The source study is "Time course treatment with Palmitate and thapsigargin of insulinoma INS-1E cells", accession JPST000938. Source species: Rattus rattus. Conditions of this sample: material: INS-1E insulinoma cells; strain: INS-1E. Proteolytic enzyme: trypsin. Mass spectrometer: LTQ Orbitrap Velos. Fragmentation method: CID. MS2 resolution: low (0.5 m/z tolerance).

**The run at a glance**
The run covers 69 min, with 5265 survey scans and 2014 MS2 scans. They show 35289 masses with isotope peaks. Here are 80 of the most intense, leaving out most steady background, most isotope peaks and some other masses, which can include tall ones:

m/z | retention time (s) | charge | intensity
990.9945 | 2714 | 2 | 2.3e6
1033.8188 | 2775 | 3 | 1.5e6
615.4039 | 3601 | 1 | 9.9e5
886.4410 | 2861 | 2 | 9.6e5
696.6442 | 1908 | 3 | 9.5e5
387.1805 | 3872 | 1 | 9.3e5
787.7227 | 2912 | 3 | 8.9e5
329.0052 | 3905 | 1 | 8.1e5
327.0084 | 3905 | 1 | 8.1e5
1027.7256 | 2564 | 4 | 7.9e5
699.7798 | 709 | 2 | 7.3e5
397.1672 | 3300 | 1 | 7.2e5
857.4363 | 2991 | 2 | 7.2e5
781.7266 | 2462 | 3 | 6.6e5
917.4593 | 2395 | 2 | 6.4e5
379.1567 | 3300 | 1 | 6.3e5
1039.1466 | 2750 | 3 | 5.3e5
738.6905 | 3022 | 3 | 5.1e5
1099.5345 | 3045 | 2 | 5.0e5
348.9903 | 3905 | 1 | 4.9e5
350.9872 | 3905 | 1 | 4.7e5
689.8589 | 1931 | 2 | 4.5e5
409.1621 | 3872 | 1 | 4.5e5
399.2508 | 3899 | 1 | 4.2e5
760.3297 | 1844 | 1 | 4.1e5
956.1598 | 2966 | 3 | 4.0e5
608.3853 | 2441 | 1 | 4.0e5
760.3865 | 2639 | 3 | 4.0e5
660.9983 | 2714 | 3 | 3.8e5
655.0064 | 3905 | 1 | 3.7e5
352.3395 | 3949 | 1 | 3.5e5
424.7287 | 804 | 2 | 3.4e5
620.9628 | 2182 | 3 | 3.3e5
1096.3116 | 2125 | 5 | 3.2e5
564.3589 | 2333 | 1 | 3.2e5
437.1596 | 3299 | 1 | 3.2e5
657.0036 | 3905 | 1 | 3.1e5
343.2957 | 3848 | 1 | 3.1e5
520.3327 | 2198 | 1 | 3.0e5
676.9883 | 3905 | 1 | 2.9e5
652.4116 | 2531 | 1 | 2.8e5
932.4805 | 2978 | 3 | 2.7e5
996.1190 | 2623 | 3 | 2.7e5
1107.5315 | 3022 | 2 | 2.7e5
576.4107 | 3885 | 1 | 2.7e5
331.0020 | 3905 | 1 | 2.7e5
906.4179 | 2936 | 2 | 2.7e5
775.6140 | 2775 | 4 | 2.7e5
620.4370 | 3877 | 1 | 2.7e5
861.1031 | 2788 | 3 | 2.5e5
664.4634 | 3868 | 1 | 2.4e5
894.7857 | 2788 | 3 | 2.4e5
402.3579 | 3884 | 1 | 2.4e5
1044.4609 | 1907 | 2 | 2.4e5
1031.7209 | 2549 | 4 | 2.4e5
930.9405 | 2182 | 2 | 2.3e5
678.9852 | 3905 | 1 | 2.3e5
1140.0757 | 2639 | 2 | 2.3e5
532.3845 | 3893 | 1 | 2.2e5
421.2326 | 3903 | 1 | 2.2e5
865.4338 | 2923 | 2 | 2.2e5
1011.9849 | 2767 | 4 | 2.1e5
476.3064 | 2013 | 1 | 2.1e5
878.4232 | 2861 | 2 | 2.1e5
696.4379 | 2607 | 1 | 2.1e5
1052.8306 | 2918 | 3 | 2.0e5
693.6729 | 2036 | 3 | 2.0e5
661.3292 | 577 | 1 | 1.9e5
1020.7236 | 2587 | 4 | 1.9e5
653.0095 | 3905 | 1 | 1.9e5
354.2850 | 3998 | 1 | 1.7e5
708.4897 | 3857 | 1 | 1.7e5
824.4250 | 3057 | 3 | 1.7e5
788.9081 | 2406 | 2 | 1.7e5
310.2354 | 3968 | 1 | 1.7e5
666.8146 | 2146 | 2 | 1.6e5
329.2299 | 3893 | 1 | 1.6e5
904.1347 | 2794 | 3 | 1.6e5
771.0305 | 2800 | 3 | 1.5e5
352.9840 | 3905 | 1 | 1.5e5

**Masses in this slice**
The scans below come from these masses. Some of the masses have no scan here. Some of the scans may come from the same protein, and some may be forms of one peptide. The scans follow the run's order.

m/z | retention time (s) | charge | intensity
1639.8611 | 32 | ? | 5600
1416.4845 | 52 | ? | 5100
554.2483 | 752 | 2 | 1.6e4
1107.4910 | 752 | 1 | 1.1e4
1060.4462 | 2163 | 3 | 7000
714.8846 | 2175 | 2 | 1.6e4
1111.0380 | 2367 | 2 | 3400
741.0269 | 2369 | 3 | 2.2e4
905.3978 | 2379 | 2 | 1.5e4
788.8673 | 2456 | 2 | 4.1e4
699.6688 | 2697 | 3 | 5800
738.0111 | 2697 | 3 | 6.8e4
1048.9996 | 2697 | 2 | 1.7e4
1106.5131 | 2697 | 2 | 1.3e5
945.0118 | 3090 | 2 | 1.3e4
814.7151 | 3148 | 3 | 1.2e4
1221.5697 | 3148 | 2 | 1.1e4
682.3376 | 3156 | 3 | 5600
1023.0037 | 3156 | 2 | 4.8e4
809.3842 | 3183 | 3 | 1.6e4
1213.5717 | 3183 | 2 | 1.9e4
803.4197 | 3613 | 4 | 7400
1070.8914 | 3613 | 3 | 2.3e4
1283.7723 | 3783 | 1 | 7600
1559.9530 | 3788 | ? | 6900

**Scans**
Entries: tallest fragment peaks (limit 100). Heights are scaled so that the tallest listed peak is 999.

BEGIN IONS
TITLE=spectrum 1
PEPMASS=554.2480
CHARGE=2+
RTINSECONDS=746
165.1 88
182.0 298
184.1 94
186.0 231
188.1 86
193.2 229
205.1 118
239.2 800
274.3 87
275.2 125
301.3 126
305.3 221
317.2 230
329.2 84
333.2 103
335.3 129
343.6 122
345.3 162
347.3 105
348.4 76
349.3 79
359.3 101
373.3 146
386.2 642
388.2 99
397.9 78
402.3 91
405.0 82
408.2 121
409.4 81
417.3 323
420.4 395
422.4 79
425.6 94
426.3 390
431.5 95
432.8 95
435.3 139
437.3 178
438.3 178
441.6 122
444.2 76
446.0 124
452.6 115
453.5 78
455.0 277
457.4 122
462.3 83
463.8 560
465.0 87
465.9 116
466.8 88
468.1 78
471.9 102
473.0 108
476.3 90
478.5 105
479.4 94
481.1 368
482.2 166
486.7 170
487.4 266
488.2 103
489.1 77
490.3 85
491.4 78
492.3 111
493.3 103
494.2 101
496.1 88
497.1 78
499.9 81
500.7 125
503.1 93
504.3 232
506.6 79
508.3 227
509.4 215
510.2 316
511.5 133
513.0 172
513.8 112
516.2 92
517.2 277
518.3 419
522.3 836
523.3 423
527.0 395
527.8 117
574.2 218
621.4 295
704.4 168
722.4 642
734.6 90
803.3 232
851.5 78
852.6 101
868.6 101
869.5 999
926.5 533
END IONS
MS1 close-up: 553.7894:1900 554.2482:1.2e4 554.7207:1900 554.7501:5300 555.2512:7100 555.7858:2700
Ion assignments:
239.2 y2+ +GY
386.2 y3+ +M[Oxidation]
420.4 b1+ +[iTRAQ8plex]-D
621.4 b3+ +NS
722.4 b4+ +T
869.5 b5+ +M[Oxidation]
926.5 b6+ +G
517.2 b2-NH3+
704.4 b4-H2O+
851.5 b5-H2O+
506.6 a2+
Proposed peptide: [iTRAQ8plex]-DNSTM[Oxidation]GY
Match probability: 0.99

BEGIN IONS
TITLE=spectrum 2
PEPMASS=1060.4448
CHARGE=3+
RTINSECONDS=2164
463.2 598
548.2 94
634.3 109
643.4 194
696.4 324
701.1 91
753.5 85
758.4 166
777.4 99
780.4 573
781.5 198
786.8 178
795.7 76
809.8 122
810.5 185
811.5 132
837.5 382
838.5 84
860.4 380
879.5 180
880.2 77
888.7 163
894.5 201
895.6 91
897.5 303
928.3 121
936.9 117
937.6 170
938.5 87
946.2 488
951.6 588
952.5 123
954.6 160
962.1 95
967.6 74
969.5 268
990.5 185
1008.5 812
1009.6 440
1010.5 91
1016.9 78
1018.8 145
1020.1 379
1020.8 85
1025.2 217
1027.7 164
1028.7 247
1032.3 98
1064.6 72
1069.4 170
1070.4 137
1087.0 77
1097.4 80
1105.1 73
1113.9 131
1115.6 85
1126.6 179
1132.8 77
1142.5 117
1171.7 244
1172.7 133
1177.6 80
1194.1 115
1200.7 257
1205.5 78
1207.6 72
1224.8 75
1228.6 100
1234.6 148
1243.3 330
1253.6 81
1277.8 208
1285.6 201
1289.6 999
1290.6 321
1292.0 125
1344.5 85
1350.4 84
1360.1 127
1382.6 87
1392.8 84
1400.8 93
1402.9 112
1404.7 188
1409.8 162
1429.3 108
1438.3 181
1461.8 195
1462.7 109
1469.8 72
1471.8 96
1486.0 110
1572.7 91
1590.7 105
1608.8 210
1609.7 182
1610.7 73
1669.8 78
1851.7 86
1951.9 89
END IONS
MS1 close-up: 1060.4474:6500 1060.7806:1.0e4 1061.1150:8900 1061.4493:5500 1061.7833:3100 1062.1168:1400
Ion assignments:
463.2 y5+
780.4 y8+ +PGY
837.5 y9+ +G
894.5 y10+ +G
951.6 y11+ +G
1008.5 y12+ +G
1171.7 y13+ +Y
1228.6 y14+ +G
1285.6 y15+ +G
643.4 y15++
701.1 y16++ +D
888.7 y20++
946.2 y21++ +N[Deamidated]
1027.7 y22++ +Y
1409.8 y32++
696.4 b5+
753.5 b6+ +G
810.5 b7+ +G
897.5 b8+ +S
954.6 b9+ +G
1126.6 b11+ +DG
1289.6 b12+ +Y
1404.7 b13+ +N[Deamidated]
1461.8 b14+ +G
1608.8 b15+ +F
1951.9 b19+
1200.7 b25++
1277.8 b27++ +PG
1402.9 b29++ +YS
990.5 y12-H2O+
1382.6 y16-H2O+
777.4 y18-H2O++
1590.7 b15-H2O+
967.6 b19-H2O++
879.5 b8-H2O+ or y20-H2O++
1400.8 y16+ or y32-H2O++
781.5 y8+ isotope
838.5 y9+ isotope
895.6 y10+ isotope
952.5 y11+ isotope
1009.6 y12+ isotope
1172.7 y13+ isotope
1290.6 b12+ isotope
1462.7 b14+ isotope
1609.7 b15+ isotope
Proposed peptide: [iTRAQ8plex]-GGGGYGGSGDGYN[Deamidated]GFGNDGGYGGGGPGYSGGSR
Match probability: 0.65
Next best: [iTRAQ8plex]-GGGGYGGSGDGYNGFGN[Deamidated]DGGYGGGGPGYSGGSR (confidence 0.25)
Too few site-determining ions to place the modification firmly.

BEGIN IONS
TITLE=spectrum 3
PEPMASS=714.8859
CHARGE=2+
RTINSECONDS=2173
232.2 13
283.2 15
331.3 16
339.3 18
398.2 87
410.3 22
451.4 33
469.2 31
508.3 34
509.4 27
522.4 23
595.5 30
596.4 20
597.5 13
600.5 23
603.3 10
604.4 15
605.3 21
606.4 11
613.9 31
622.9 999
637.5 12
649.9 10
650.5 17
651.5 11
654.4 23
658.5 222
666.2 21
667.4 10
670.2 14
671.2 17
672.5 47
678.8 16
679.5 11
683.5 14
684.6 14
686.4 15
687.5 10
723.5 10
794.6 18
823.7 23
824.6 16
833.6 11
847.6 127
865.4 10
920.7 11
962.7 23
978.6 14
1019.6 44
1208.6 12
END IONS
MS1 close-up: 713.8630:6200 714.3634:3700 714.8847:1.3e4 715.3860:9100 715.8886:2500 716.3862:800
Ion assignments:
451.4 y1+ +K[iTRAQ8plex]
522.4 y2+ +A
637.5 y3+ +D
847.6 y5+ +PL
962.7 y6+ +D
1019.6 y7+ +G
622.9 y10++ +PGA
658.5 y11++ +A
410.3 b5+
613.9 y10-H2O++
Proposed peptide: [Acetyl]-AAPGAGDPLDAK[iTRAQ8plex]
Match probability: 0.99

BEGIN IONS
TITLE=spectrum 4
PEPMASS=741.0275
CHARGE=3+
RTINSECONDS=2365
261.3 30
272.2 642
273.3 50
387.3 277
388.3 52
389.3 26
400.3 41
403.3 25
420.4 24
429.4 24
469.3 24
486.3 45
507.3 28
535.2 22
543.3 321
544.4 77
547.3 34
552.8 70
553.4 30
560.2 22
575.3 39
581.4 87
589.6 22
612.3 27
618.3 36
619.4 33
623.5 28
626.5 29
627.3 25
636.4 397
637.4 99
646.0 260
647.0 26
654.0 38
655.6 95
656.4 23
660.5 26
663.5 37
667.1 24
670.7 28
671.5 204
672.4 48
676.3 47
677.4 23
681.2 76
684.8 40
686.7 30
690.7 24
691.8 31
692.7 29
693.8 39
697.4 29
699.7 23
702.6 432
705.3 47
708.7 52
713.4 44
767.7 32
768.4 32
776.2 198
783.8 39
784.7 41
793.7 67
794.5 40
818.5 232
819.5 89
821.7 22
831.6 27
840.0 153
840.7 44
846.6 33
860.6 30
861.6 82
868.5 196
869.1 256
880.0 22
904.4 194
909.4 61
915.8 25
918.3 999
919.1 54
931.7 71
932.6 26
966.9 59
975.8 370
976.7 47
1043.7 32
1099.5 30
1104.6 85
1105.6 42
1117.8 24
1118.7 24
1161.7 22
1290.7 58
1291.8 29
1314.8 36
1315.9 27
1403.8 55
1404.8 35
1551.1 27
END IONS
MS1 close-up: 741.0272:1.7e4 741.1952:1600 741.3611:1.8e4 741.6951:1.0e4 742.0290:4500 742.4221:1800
Ion assignments:
272.2 y2+ +PR
387.3 y3+ +D
486.3 y4+ +V
543.3 y5+ +G
671.5 y6+ +Q
818.5 y7+ +F
931.7 y8+ +L
1117.8 y10+ +GE
623.5 y11++ +Q
420.4 b1+ +[iTRAQ8plex]-N[Deamidated]
507.3 b2+ +S
636.4 b3+ +E
861.6 b5+ +PQ
1104.6 b7+ +DQ
1161.7 b8+ +G
581.4 b8++
1290.7 b9+ +E
646.0 b9++
1403.8 b10+ +L
702.6 b10++
776.2 b11++ +F
840.0 b12++ +Q
868.5 b13++ +G
918.3 b14++ +V
975.8 b15++ +D
469.3 y4-NH3+
388.3 y3+ isotope
544.4 y5+ isotope
637.4 b3+ isotope
672.4 y6+ isotope
819.5 y7+ isotope
932.6 y8+ isotope
1105.6 b7+ isotope
1291.8 b9+ isotope
1404.8 b10+ isotope
Proposed peptide: [iTRAQ8plex]-N[Deamidated]SEPQDQGELFQGVDPR
Match probability: 0.98

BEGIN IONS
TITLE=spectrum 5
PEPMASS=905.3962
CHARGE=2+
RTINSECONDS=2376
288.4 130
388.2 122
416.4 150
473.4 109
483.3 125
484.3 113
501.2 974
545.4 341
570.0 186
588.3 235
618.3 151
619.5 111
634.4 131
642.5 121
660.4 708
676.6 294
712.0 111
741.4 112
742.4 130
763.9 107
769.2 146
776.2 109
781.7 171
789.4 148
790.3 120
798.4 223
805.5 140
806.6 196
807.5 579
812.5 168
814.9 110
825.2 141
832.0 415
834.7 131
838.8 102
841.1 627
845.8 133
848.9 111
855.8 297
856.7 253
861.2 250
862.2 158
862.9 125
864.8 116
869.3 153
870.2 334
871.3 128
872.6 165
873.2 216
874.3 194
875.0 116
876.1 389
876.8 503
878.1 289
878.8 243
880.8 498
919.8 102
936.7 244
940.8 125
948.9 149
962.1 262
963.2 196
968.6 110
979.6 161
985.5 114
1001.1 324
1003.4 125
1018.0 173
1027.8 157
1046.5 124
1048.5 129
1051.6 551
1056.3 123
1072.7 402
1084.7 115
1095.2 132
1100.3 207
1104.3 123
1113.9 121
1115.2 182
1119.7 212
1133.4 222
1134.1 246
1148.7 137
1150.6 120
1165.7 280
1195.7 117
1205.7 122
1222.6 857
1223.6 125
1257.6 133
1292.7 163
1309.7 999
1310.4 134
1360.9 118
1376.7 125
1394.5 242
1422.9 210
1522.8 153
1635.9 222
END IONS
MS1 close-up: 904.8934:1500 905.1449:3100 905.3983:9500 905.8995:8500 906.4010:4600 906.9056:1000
Ion assignments:
288.4 y2+ +LR
416.4 y3+ +Q
545.4 y4+ +E
660.4 y5+ +D
807.5 y6+ +F
1051.6 y8+ +DE
1165.7 y9+ +N
1222.6 y10+ +G
1309.7 y11+ +S
712.0 y12++ +L
812.5 y14++ +SN
841.1 y15++ +G
388.2 b4+
501.2 b5+ +L
588.3 b6+ +S
1003.4 b10+
1150.6 b11+ +F
1394.5 b13+ +DE
1522.8 b14+ +Q
1635.9 b15+ +L
483.3 b5-H2O+
741.4 b8-H2O+
742.4 b8-NH3+
985.5 b10-H2O+
1376.7 b13-H2O+
1223.6 y10+ isotope
Proposed peptide: [Acetyl]-SGSNLSGNDEFDEQLR
Match probability: 0.99

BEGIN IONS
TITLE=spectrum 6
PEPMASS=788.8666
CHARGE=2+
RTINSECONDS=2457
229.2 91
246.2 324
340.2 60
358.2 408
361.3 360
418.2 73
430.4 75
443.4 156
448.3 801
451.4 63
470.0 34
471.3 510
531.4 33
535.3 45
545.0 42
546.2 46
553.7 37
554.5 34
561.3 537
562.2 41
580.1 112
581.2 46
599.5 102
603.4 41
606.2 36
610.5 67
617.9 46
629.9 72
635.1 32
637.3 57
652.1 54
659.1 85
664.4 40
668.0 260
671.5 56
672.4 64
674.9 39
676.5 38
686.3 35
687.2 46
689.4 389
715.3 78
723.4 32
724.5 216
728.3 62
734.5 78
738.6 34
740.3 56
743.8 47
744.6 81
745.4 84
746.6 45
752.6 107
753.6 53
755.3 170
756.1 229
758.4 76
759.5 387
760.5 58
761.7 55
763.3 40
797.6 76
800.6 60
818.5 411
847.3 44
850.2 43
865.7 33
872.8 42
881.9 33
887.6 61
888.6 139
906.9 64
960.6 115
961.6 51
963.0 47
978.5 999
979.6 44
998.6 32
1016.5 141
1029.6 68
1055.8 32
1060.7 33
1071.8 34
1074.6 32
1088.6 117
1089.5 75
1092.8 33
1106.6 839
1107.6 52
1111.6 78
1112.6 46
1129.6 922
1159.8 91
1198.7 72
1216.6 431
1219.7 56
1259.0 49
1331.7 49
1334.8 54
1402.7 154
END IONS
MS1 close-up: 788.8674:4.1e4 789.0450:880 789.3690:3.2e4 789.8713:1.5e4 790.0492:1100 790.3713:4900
Ion assignments:
246.2 y2+ +AR
361.3 y3+ +D
448.3 y4+ +S
561.3 y5+ +L
689.4 y6+ +Q
818.5 y7+ +E
978.5 y8+ +C[Carbamidomethyl]
1106.6 y9+ +Q
1219.7 y10+ +I
668.0 y11++ +D
724.5 y12++ +L
358.2 b3+ +[Acetyl]-SLD
471.3 b4+ +I
599.5 b5+ +Q
759.5 b6+ +C[Carbamidomethyl]
888.6 b7+ +E
1016.5 b8+ +Q
1129.6 b9+ +L
1216.6 b10+ +S
1331.7 b11+ +D
1402.7 b12+ +A
229.2 y2-NH3+
430.4 y4-H2O+
671.5 y6-H2O+
672.4 y6-NH3+
1088.6 y9-H2O+
659.1 y11-H2O++
340.2 b3-H2O+
1111.6 b9-H2O+
1198.7 b10-H2O+
443.4 a4+
562.2 y5+ isotope
760.5 b6+ isotope
979.6 y8+ isotope
1107.6 y9+ isotope
Proposed peptide: [Acetyl]-SLDIQC[Carbamidomethyl]EQLSDAR
Match probability: 0.99

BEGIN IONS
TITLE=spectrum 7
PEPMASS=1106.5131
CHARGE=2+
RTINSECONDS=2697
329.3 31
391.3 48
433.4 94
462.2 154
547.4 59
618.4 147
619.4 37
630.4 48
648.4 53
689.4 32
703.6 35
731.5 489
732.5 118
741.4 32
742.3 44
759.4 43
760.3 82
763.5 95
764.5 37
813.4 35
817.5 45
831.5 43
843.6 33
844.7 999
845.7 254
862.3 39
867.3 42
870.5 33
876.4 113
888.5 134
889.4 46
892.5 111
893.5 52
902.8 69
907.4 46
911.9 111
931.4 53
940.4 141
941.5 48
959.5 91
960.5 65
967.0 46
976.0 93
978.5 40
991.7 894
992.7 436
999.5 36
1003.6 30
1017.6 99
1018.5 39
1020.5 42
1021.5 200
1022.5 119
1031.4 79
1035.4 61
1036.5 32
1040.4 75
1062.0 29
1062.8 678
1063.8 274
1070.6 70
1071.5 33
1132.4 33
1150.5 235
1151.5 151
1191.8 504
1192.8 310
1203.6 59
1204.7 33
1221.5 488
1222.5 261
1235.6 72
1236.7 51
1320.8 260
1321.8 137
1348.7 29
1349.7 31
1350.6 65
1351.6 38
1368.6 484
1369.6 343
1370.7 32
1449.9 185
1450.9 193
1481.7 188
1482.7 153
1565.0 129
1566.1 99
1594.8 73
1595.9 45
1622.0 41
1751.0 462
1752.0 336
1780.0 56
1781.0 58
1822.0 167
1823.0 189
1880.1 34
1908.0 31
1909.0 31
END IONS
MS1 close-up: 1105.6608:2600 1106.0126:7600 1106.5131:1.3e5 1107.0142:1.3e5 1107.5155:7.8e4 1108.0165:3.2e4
Ion assignments:
391.3 y4+
462.2 y5+ +A
648.4 y7+ +GE
763.5 y8+ +D
892.5 y9+ +E
1021.5 y10+ +E
1150.5 y11+ +E
1221.5 y12+ +A
1368.6 y13+ +F
1481.7 y14+ +L
1594.8 y15+ +L
1780.0 y17+ +NA
433.4 b1+ +[iTRAQ8plex]-Q
547.4 b2+ +N
618.4 b3+ +A
731.5 b4+ +L
844.7 b5+ +L
991.7 b6+ +F
1062.8 b7+ +A
1191.8 b8+ +E
1320.8 b9+ +E
1449.9 b10+ +E
1565.0 b11+ +D
1622.0 b12+ +G
1751.0 b13+ +E
1822.0 b14+ +A
630.4 y7-H2O+
1003.6 y10-H2O+
1132.4 y11-H2O+
1203.6 y12-H2O+
1350.6 y13-H2O+
703.6 a4+
619.4 b3+ isotope
732.5 b4+ isotope
764.5 y8+ isotope
845.7 b5+ isotope
893.5 y9+ isotope
992.7 b6+ isotope
1022.5 y10+ isotope
1063.8 b7+ isotope
1151.5 y11+ isotope
1192.8 b8+ isotope
1204.7 y12-H2O+ isotope
1222.5 y12+ isotope
1321.8 b9+ isotope
1351.6 y13-H2O+ isotope
1369.6 y13+ isotope
1450.9 b10+ isotope
1482.7 y14+ isotope
1566.1 b11+ isotope
1595.9 y15+ isotope
1752.0 b13+ isotope
1781.0 y17+ isotope
1823.0 b14+ isotope
Proposed peptide: [iTRAQ8plex]-QNALLFAEEEDGEAGAED
Match probability: 0.99

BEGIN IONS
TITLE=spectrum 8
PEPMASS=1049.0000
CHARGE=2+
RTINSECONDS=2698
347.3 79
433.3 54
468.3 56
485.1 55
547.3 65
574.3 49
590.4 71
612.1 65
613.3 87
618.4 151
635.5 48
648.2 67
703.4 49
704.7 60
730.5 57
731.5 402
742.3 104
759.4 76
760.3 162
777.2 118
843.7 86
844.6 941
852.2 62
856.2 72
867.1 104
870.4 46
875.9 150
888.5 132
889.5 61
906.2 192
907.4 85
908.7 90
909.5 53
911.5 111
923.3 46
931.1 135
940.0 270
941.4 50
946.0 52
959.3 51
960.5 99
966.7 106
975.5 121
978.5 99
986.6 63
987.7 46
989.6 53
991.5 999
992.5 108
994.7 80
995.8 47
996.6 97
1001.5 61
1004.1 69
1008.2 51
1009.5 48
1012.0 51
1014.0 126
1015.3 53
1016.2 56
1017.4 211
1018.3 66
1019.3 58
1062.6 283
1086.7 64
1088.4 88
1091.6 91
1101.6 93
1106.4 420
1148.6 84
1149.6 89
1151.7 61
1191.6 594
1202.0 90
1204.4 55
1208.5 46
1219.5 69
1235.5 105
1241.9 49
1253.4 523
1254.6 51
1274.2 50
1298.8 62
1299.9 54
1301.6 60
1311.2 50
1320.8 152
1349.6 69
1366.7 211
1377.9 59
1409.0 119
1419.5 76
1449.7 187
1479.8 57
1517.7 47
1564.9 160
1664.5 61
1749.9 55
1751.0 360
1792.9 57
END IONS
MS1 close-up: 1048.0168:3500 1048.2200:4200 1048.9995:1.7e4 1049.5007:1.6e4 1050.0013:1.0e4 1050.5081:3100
Against scan 7, the neutral mass is about 115.03 Da lighter. The two peak together, so the shorter may have broken off the longer in the ion source. Recurring here: scan 7's b5+, b6+, b7+, b8+, b9+, b10+, b11+ and b13+. Shifted by that mass: that scan's y5+ to 347.3 (y4+ here), y8+ to 648.2 (y7+ here), y9+ to 777.2 (y8+ here), y10+ to 906.2 (y9+ here), y12+ to 1106.4 (y11+ here).
Ion assignments:
347.3 y4+
648.2 y7+ +DGE
777.2 y8+ +E
906.2 y9+ +E
1106.4 y11+ +AE
1253.4 y12+ +F
1366.7 y13+ +L
1479.8 y14+ +L
433.3 b1+ +[iTRAQ8plex]-Q
547.3 b2+ +N
618.4 b3+ +A
731.5 b4+ +L
844.6 b5+ +L
991.5 b6+ +F
1062.6 b7+ +A
1191.6 b8+ +E
1320.8 b9+ +E
1449.7 b10+ +E
1564.9 b11+ +D
1751.0 b13+ +GE
759.4 y8-H2O+
888.5 y9-H2O+
1017.4 y10-H2O+
1088.4 y11-H2O+
1235.5 y12-H2O+
590.4 a3+
703.4 a4+
889.5 y9-H2O+ isotope
907.4 y9+ isotope
992.5 b6+ isotope
1018.3 y10-H2O+ isotope
1254.6 y12+ isotope
Proposed peptide: [iTRAQ8plex]-QNALLFAEEEDGEAGAE
Match probability: 0.99

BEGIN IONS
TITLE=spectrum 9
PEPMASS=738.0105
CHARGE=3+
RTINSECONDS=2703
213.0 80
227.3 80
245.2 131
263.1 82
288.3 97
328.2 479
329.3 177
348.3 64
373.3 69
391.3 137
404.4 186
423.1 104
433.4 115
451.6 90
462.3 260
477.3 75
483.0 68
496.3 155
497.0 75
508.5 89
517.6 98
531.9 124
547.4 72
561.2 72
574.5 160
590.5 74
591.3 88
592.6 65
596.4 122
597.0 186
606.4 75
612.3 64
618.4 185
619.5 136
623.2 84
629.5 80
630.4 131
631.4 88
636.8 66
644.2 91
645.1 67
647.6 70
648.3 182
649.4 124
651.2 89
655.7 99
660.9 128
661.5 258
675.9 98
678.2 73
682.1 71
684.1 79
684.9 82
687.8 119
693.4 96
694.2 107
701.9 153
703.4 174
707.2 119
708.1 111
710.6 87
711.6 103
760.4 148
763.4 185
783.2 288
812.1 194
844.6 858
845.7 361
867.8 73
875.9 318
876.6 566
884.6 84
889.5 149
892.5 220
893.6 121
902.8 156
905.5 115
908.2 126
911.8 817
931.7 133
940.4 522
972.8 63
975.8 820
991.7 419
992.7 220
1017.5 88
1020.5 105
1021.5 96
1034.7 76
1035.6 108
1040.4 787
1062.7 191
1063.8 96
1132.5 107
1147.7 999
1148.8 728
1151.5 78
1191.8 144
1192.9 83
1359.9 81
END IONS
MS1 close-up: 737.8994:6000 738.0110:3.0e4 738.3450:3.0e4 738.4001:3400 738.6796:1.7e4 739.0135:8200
The same neutral mass as scan 7, in a different charge state and at about the same time. The peaks in common include scan 7's b6+, b7+, b8+, y4+, y5+, y7+, y8+ and y9+.
Ion assignments:
263.1 y2+ +ED
391.3 y4+ +GA
462.3 y5+ +A
591.3 y6+ +E
648.3 y7+ +G
763.4 y8+ +D
892.5 y9+ +E
433.4 b1+ +[iTRAQ8plex]-Q
547.4 b2+ +N
618.4 b3+ +A
844.6 b5+ +LL
991.7 b6+ +F
1062.7 b7+ +A
1191.8 b8+ +E
660.9 b9++ +E
783.2 b11++ +ED
875.9 b13++ +GE
911.8 b14++ +A
940.4 b15++ +G
975.8 b16++ +A
1040.4 b17++ +E
245.2 y2-H2O+
1132.5 y11-H2O+
590.5 a3+
1034.7 a7+
845.7 b5+ isotope
893.6 y9+ isotope
992.7 b6+ isotope
1063.8 b7+ isotope
1192.9 b8+ isotope
Proposed peptide: [iTRAQ8plex]-QNALLFAEEEDGEAGAED
Match probability: 0.99

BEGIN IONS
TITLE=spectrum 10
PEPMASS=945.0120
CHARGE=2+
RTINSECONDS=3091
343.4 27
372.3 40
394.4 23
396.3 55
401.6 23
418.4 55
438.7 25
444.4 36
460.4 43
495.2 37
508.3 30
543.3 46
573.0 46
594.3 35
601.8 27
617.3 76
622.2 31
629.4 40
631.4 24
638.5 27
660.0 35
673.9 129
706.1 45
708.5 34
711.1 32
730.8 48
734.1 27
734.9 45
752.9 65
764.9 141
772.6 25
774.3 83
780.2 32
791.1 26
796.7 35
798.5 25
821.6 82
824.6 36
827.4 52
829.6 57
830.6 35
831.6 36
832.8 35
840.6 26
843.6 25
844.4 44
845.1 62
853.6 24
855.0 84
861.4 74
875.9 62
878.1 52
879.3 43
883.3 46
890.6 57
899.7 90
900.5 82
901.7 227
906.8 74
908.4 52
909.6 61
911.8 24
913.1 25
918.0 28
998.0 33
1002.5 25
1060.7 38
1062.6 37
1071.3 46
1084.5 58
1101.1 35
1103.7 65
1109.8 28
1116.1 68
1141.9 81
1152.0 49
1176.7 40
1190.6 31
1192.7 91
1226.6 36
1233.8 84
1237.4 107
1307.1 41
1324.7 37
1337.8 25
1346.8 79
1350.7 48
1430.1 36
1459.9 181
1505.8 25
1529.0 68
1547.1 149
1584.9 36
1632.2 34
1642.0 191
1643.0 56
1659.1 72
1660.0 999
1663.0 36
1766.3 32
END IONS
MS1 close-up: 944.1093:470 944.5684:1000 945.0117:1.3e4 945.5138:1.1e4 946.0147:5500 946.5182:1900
Ion assignments:
343.4 y3+ +LPN
418.4 b1+ +[iTRAQ8plex]-I
1062.6 b7+
1176.7 b8+ +N
1233.8 b9+ +G
1346.8 b10+ +L
1459.9 b11+ +L
1547.1 b12+ +S
1660.0 b13+ +L
638.5 y6-H2O+
1642.0 b13-H2O+
Proposed peptide: [iTRAQ8plex]-ILDTADENGLLSLPN
Match probability: 0.99

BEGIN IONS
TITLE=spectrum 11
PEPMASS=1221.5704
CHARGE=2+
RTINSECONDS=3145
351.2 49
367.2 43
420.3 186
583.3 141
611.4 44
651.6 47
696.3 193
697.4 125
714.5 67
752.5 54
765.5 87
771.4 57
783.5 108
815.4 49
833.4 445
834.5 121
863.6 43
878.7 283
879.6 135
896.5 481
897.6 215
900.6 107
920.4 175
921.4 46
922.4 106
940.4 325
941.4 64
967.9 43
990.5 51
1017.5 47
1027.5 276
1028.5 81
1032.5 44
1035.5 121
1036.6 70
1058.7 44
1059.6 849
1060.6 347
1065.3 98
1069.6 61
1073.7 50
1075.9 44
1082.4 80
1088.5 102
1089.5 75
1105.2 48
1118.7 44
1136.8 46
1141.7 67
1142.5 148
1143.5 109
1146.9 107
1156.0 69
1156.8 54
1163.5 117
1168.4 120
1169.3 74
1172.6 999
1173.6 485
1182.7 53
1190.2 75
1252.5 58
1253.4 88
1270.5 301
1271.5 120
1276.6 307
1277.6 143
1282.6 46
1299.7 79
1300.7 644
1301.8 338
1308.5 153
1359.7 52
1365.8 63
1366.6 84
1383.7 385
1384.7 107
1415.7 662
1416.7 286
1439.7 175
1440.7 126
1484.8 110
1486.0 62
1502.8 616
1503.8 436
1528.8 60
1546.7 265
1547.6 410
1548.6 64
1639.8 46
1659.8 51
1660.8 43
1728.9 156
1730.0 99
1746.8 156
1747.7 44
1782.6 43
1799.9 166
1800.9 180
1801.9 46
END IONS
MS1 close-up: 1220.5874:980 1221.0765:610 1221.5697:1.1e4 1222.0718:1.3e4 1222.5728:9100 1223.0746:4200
Ion assignments: none
Proposed peptide: no reliable match

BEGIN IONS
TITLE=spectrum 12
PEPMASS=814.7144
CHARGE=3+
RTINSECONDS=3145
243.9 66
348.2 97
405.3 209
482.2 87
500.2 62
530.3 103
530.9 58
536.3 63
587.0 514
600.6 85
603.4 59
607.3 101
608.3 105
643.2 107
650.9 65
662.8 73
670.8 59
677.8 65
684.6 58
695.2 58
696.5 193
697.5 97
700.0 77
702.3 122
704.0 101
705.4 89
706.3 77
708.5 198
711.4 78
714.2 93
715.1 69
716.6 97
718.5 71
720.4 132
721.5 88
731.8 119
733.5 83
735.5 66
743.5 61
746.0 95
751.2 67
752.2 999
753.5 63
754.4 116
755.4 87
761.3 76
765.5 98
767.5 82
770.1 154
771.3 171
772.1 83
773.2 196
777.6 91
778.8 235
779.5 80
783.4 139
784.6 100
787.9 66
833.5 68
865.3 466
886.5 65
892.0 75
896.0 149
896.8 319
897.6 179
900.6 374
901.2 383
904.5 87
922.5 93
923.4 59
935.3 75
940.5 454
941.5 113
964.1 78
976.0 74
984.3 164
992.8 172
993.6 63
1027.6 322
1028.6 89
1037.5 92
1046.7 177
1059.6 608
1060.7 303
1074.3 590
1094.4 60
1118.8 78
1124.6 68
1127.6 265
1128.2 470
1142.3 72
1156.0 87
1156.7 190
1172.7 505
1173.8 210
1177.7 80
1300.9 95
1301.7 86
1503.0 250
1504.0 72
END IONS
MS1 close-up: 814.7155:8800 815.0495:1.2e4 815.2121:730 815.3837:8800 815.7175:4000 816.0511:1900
Ion assignments: none
Proposed peptide: not identified

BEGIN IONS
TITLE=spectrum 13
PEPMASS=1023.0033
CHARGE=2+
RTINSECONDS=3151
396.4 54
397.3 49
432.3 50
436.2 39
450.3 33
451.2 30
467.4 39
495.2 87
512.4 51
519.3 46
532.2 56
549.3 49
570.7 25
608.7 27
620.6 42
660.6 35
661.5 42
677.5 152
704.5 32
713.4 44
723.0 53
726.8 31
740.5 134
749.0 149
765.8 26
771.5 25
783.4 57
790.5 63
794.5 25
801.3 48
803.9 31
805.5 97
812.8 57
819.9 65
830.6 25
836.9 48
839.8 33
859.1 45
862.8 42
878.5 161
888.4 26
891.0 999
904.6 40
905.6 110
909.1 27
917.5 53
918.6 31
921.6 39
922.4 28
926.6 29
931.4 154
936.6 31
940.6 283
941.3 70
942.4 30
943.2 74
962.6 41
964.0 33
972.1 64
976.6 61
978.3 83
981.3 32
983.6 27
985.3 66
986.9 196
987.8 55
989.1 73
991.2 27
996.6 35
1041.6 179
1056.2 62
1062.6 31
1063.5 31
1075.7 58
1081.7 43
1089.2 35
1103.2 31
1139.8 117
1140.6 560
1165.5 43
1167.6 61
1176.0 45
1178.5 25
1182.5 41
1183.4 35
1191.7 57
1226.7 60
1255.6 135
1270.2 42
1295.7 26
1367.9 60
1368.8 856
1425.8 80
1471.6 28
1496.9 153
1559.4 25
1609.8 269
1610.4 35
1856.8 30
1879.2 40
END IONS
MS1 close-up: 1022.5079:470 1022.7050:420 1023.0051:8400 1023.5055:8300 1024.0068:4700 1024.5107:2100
Ion assignments:
436.2 y4+
620.6 y6+ +AL
677.5 y7+ +G
790.5 y8+ +I
905.6 y9+ +D
878.5 b5+
1041.6 b6+ +Y
1140.6 b7+ +V
1255.6 b8+ +D
1368.8 b9+ +I
1425.8 b10+ +G
1496.9 b11+ +A
1609.8 b12+ +L
Proposed peptide: [iTRAQ8plex]-EEADEYVDIGALNGVF
Match probability: 0.99

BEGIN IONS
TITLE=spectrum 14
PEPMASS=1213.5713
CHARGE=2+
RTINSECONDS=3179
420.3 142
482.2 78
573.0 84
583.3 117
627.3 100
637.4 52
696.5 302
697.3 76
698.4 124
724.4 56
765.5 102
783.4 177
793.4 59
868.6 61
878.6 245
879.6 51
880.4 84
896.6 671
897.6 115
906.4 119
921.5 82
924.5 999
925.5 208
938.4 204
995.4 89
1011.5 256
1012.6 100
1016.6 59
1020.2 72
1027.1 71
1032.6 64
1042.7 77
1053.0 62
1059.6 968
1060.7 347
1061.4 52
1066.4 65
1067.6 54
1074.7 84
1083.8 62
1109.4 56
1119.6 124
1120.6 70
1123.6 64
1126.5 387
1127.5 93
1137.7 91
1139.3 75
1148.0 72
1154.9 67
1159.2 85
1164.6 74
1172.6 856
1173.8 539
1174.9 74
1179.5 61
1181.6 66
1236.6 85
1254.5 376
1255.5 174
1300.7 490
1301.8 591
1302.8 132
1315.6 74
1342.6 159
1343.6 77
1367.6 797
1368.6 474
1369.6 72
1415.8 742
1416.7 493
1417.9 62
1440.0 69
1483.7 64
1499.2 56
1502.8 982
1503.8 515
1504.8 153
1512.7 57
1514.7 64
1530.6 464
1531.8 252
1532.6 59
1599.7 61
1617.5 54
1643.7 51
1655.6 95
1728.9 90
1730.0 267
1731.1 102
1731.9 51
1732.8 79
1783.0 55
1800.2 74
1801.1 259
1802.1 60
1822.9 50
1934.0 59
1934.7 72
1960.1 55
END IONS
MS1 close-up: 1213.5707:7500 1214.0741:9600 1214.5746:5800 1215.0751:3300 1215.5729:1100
Ion assignments:
627.3 y5+
698.4 y6+ +A
924.5 y8+ +PE
1011.5 y9+ +S
1126.5 y10+ +D
1254.5 y11+ +Q
1367.6 y12+ +L
1530.6 y13+ +Y
1643.7 y14+ +L
420.3 b1+ +[iTRAQ8plex]-D
583.3 b2+ +Y
696.5 b3+ +L
783.4 b4+ +S
896.6 b5+ +L
1059.6 b6+ +Y
1172.6 b7+ +L
1300.7 b8+ +Q
1415.8 b9+ +D
1502.8 b10+ +S
1599.7 b11+ +P
1728.9 b12+ +E
906.4 y8-H2O+
1236.6 y11-H2O+
1512.7 y13-H2O+
765.5 b4-H2O+
878.6 b5-H2O+
1783.0 b13-NH3+
868.6 a5+
697.3 b3+ isotope
879.6 b5-H2O+ isotope
897.6 b5+ isotope
925.5 y8+ isotope
1012.6 y9+ isotope
1060.7 b6+ isotope
1127.5 y10+ isotope
1173.8 b7+ isotope
1255.5 y11+ isotope
1368.6 y12+ isotope
1416.7 b9+ isotope
1503.8 b10+ isotope
1531.8 y13+ isotope
Proposed peptide: [iTRAQ8plex]-DYLSLYLQDSPEAC[Carbamidomethyl]DYGL
Match probability: 0.99

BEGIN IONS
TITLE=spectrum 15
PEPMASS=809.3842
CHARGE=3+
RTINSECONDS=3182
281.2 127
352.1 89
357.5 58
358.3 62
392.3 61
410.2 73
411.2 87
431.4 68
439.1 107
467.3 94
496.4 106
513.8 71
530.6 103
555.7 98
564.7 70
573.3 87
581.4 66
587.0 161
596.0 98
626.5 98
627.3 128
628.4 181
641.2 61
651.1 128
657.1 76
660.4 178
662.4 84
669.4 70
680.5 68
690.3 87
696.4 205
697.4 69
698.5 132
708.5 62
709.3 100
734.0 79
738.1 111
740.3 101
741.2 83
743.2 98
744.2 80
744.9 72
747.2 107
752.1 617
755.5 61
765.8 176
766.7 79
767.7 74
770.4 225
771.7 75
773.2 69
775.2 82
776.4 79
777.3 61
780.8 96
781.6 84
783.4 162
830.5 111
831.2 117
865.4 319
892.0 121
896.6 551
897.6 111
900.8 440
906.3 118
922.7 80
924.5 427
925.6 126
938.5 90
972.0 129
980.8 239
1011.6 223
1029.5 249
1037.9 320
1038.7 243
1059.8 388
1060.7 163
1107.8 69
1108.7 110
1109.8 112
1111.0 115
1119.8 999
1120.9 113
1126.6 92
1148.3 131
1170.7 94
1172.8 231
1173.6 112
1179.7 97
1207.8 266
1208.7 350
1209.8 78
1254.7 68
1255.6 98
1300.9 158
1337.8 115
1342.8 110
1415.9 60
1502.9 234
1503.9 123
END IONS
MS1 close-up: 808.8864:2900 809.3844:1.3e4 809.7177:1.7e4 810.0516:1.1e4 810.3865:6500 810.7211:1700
The same neutral mass as scan 14, at another charge and at about the same time. Shared peaks include that scan's b9+, b10+, y5+, y6+, y8+, y9+, y10+ and y11+.
Ion assignments:
467.3 y4+
627.3 y5+ +C[Carbamidomethyl]
698.5 y6+ +A
924.5 y8+ +PE
1011.6 y9+ +S
1126.6 y10+ +D
1254.7 y11+ +Q
696.4 b3+ +[iTRAQ8plex]-DYL
783.4 b4+ +S
896.6 b5+ +L
1059.8 b6+ +Y
1172.8 b7+ +L
1300.9 b8+ +Q
1415.9 b9+ +D
708.5 b9++
1502.9 b10+ +S
752.1 b10++
865.4 b12++ +PE
900.8 b13++ +A
980.8 b14++ +C[Carbamidomethyl]
1037.9 b15++ +D
1119.8 b16++ +Y
1148.3 b17++ +G
680.5 y6-H2O+
743.2 b10-H2O++
755.5 a4+
697.4 b3+ isotope
897.6 b5+ isotope
925.6 y8+ isotope
1060.7 b6+ isotope
1173.6 b7+ isotope
1503.9 b10+ isotope
Proposed peptide: [iTRAQ8plex]-DYLSLYLQDSPEAC[Carbamidomethyl]DYGL
Match probability: 0.99

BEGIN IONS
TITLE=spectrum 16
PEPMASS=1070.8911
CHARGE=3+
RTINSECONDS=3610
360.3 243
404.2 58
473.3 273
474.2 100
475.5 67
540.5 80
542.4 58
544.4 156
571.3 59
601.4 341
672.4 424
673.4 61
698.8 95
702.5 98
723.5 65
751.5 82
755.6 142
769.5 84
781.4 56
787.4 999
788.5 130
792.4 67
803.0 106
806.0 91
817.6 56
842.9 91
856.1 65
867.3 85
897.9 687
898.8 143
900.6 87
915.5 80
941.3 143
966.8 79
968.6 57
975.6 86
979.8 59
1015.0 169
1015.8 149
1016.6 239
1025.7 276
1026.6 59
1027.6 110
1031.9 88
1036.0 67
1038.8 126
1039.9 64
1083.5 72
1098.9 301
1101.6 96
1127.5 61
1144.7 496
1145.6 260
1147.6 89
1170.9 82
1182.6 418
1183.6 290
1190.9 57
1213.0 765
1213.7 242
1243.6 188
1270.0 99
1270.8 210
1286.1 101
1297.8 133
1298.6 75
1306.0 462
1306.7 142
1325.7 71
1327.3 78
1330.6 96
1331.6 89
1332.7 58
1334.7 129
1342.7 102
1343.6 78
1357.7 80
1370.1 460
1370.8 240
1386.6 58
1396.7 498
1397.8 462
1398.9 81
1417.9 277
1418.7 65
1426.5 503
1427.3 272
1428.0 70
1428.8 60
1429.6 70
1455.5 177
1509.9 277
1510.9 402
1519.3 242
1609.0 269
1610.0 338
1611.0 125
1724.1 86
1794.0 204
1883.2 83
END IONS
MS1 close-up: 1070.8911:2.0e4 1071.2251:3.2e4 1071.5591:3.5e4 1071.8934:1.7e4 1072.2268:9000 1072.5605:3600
Ion assignments:
360.3 y3+ +GQR
473.3 y4+ +I
544.4 y5+ +A
601.4 y6+ +G
672.4 y7+ +A
787.4 y8+ +D
900.6 y9+ +I
1144.7 y11+ +ED
1243.6 y12+ +V
1330.6 y13+ +S
1015.0 y20++
404.2 b1+ +[iTRAQ8plex]-V
751.5 b4+ +AEF
1083.5 b7+ +FQG
542.4 b7++
1182.6 b8+ +V
1297.8 b9+ +D
1396.7 b10+ +V
755.6 b11++ +I
1609.0 b12+ +V
1794.0 b14+ +NA
897.9 b14++
941.3 b15++ +S
1098.9 b18++ +SVE
1213.0 b20++ +DI
1270.0 b21++ +D
1306.0 b22++ +A
1370.1 b24++ +GA
1426.5 b25++ +I
769.5 y8-H2O+
1127.5 y11-NH3+
975.6 b16-H2O++
723.5 a4+
1509.9 b11+ or b27-H2O++
474.2 y4+ isotope
673.4 y7+ isotope
788.5 y8+ isotope
1145.6 y11+ isotope
1183.6 b8+ isotope
1331.6 y13+ isotope
1397.8 b10+ isotope
Proposed peptide: [iTRAQ8plex]-VAEFFQGVDVIVNASSVEDIDAGAIGQR
Match probability: 0.99

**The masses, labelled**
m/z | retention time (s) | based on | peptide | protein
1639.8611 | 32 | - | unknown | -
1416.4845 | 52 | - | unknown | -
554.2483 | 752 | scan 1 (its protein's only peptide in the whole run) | [iTRAQ8plex]-DNSTM[Oxidation]GY | Hsp90ab1 (or a close relative) (rests on one peptide)
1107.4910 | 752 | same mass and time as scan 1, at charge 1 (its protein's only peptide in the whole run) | [iTRAQ8plex]-DNSTM[Oxidation]GY | Hsp90ab1 (or a close relative) (rests on one peptide)
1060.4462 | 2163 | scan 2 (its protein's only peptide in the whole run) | [iTRAQ8plex]-GGGGYGGSGDGYN[Deamidated]GFGNDGGYGGGGPGYSGGSR (site uncertain) | a variant or close relative of Hnrnpa1 (rests on one peptide)
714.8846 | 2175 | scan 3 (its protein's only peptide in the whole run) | [Acetyl]-AAPGAGDPLDAK[iTRAQ8plex] | Coa3 (rests on one peptide)
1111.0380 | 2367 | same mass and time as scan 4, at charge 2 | [iTRAQ8plex]-N[Deamidated]SEPQDQGELFQGVDPR | Vgf
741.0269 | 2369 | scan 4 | [iTRAQ8plex]-N[Deamidated]SEPQDQGELFQGVDPR | Vgf
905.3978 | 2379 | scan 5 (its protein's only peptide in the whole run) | [Acetyl]-SGSNLSGNDEFDEQLR | Htatsf1 (rests on one peptide)
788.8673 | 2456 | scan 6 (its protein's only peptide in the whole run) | [Acetyl]-SLDIQC[Carbamidomethyl]EQLSDAR | Rnh1 (rests on one peptide)
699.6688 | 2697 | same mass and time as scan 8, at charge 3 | [iTRAQ8plex]-QNALLFAEEEDGEAGAE | Vgf
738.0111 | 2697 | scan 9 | [iTRAQ8plex]-QNALLFAEEEDGEAGAED | Vgf
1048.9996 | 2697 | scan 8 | [iTRAQ8plex]-QNALLFAEEEDGEAGAE | Vgf
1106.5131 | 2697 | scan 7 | [iTRAQ8plex]-QNALLFAEEEDGEAGAED | Vgf
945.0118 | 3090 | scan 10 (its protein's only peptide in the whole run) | [iTRAQ8plex]-ILDTADENGLLSLPN | Erlec1 (rests on one peptide)
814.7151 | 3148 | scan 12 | unknown | -
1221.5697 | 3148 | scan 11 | unknown | -
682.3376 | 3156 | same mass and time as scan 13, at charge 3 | [iTRAQ8plex]-EEADEYVDIGALNGVF | Acly
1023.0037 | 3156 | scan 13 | [iTRAQ8plex]-EEADEYVDIGALNGVF | Acly
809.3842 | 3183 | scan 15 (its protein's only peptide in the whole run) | [iTRAQ8plex]-DYLSLYLQDSPEAC[Carbamidomethyl]DYGL | Gsto1 (rests on one peptide)
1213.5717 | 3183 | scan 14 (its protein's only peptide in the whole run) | [iTRAQ8plex]-DYLSLYLQDSPEAC[Carbamidomethyl]DYGL | Gsto1 (rests on one peptide)
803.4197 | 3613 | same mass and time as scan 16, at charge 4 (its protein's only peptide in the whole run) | [iTRAQ8plex]-VAEFFQGVDVIVNASSVEDIDAGAIGQR | Dbn1 (rests on one peptide)
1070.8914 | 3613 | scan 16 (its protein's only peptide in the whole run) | [iTRAQ8plex]-VAEFFQGVDVIVNASSVEDIDAGAIGQR | Dbn1 (rests on one peptide)
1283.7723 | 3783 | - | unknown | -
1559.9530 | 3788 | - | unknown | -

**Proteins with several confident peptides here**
- Scans 4, 7, 8 and 9: 3 peptides of Neurosecretory protein VGF (Vgf, P20156, Rattus norvegicus). These scans cover residues 65-81 and 403-420 of its 617 residues.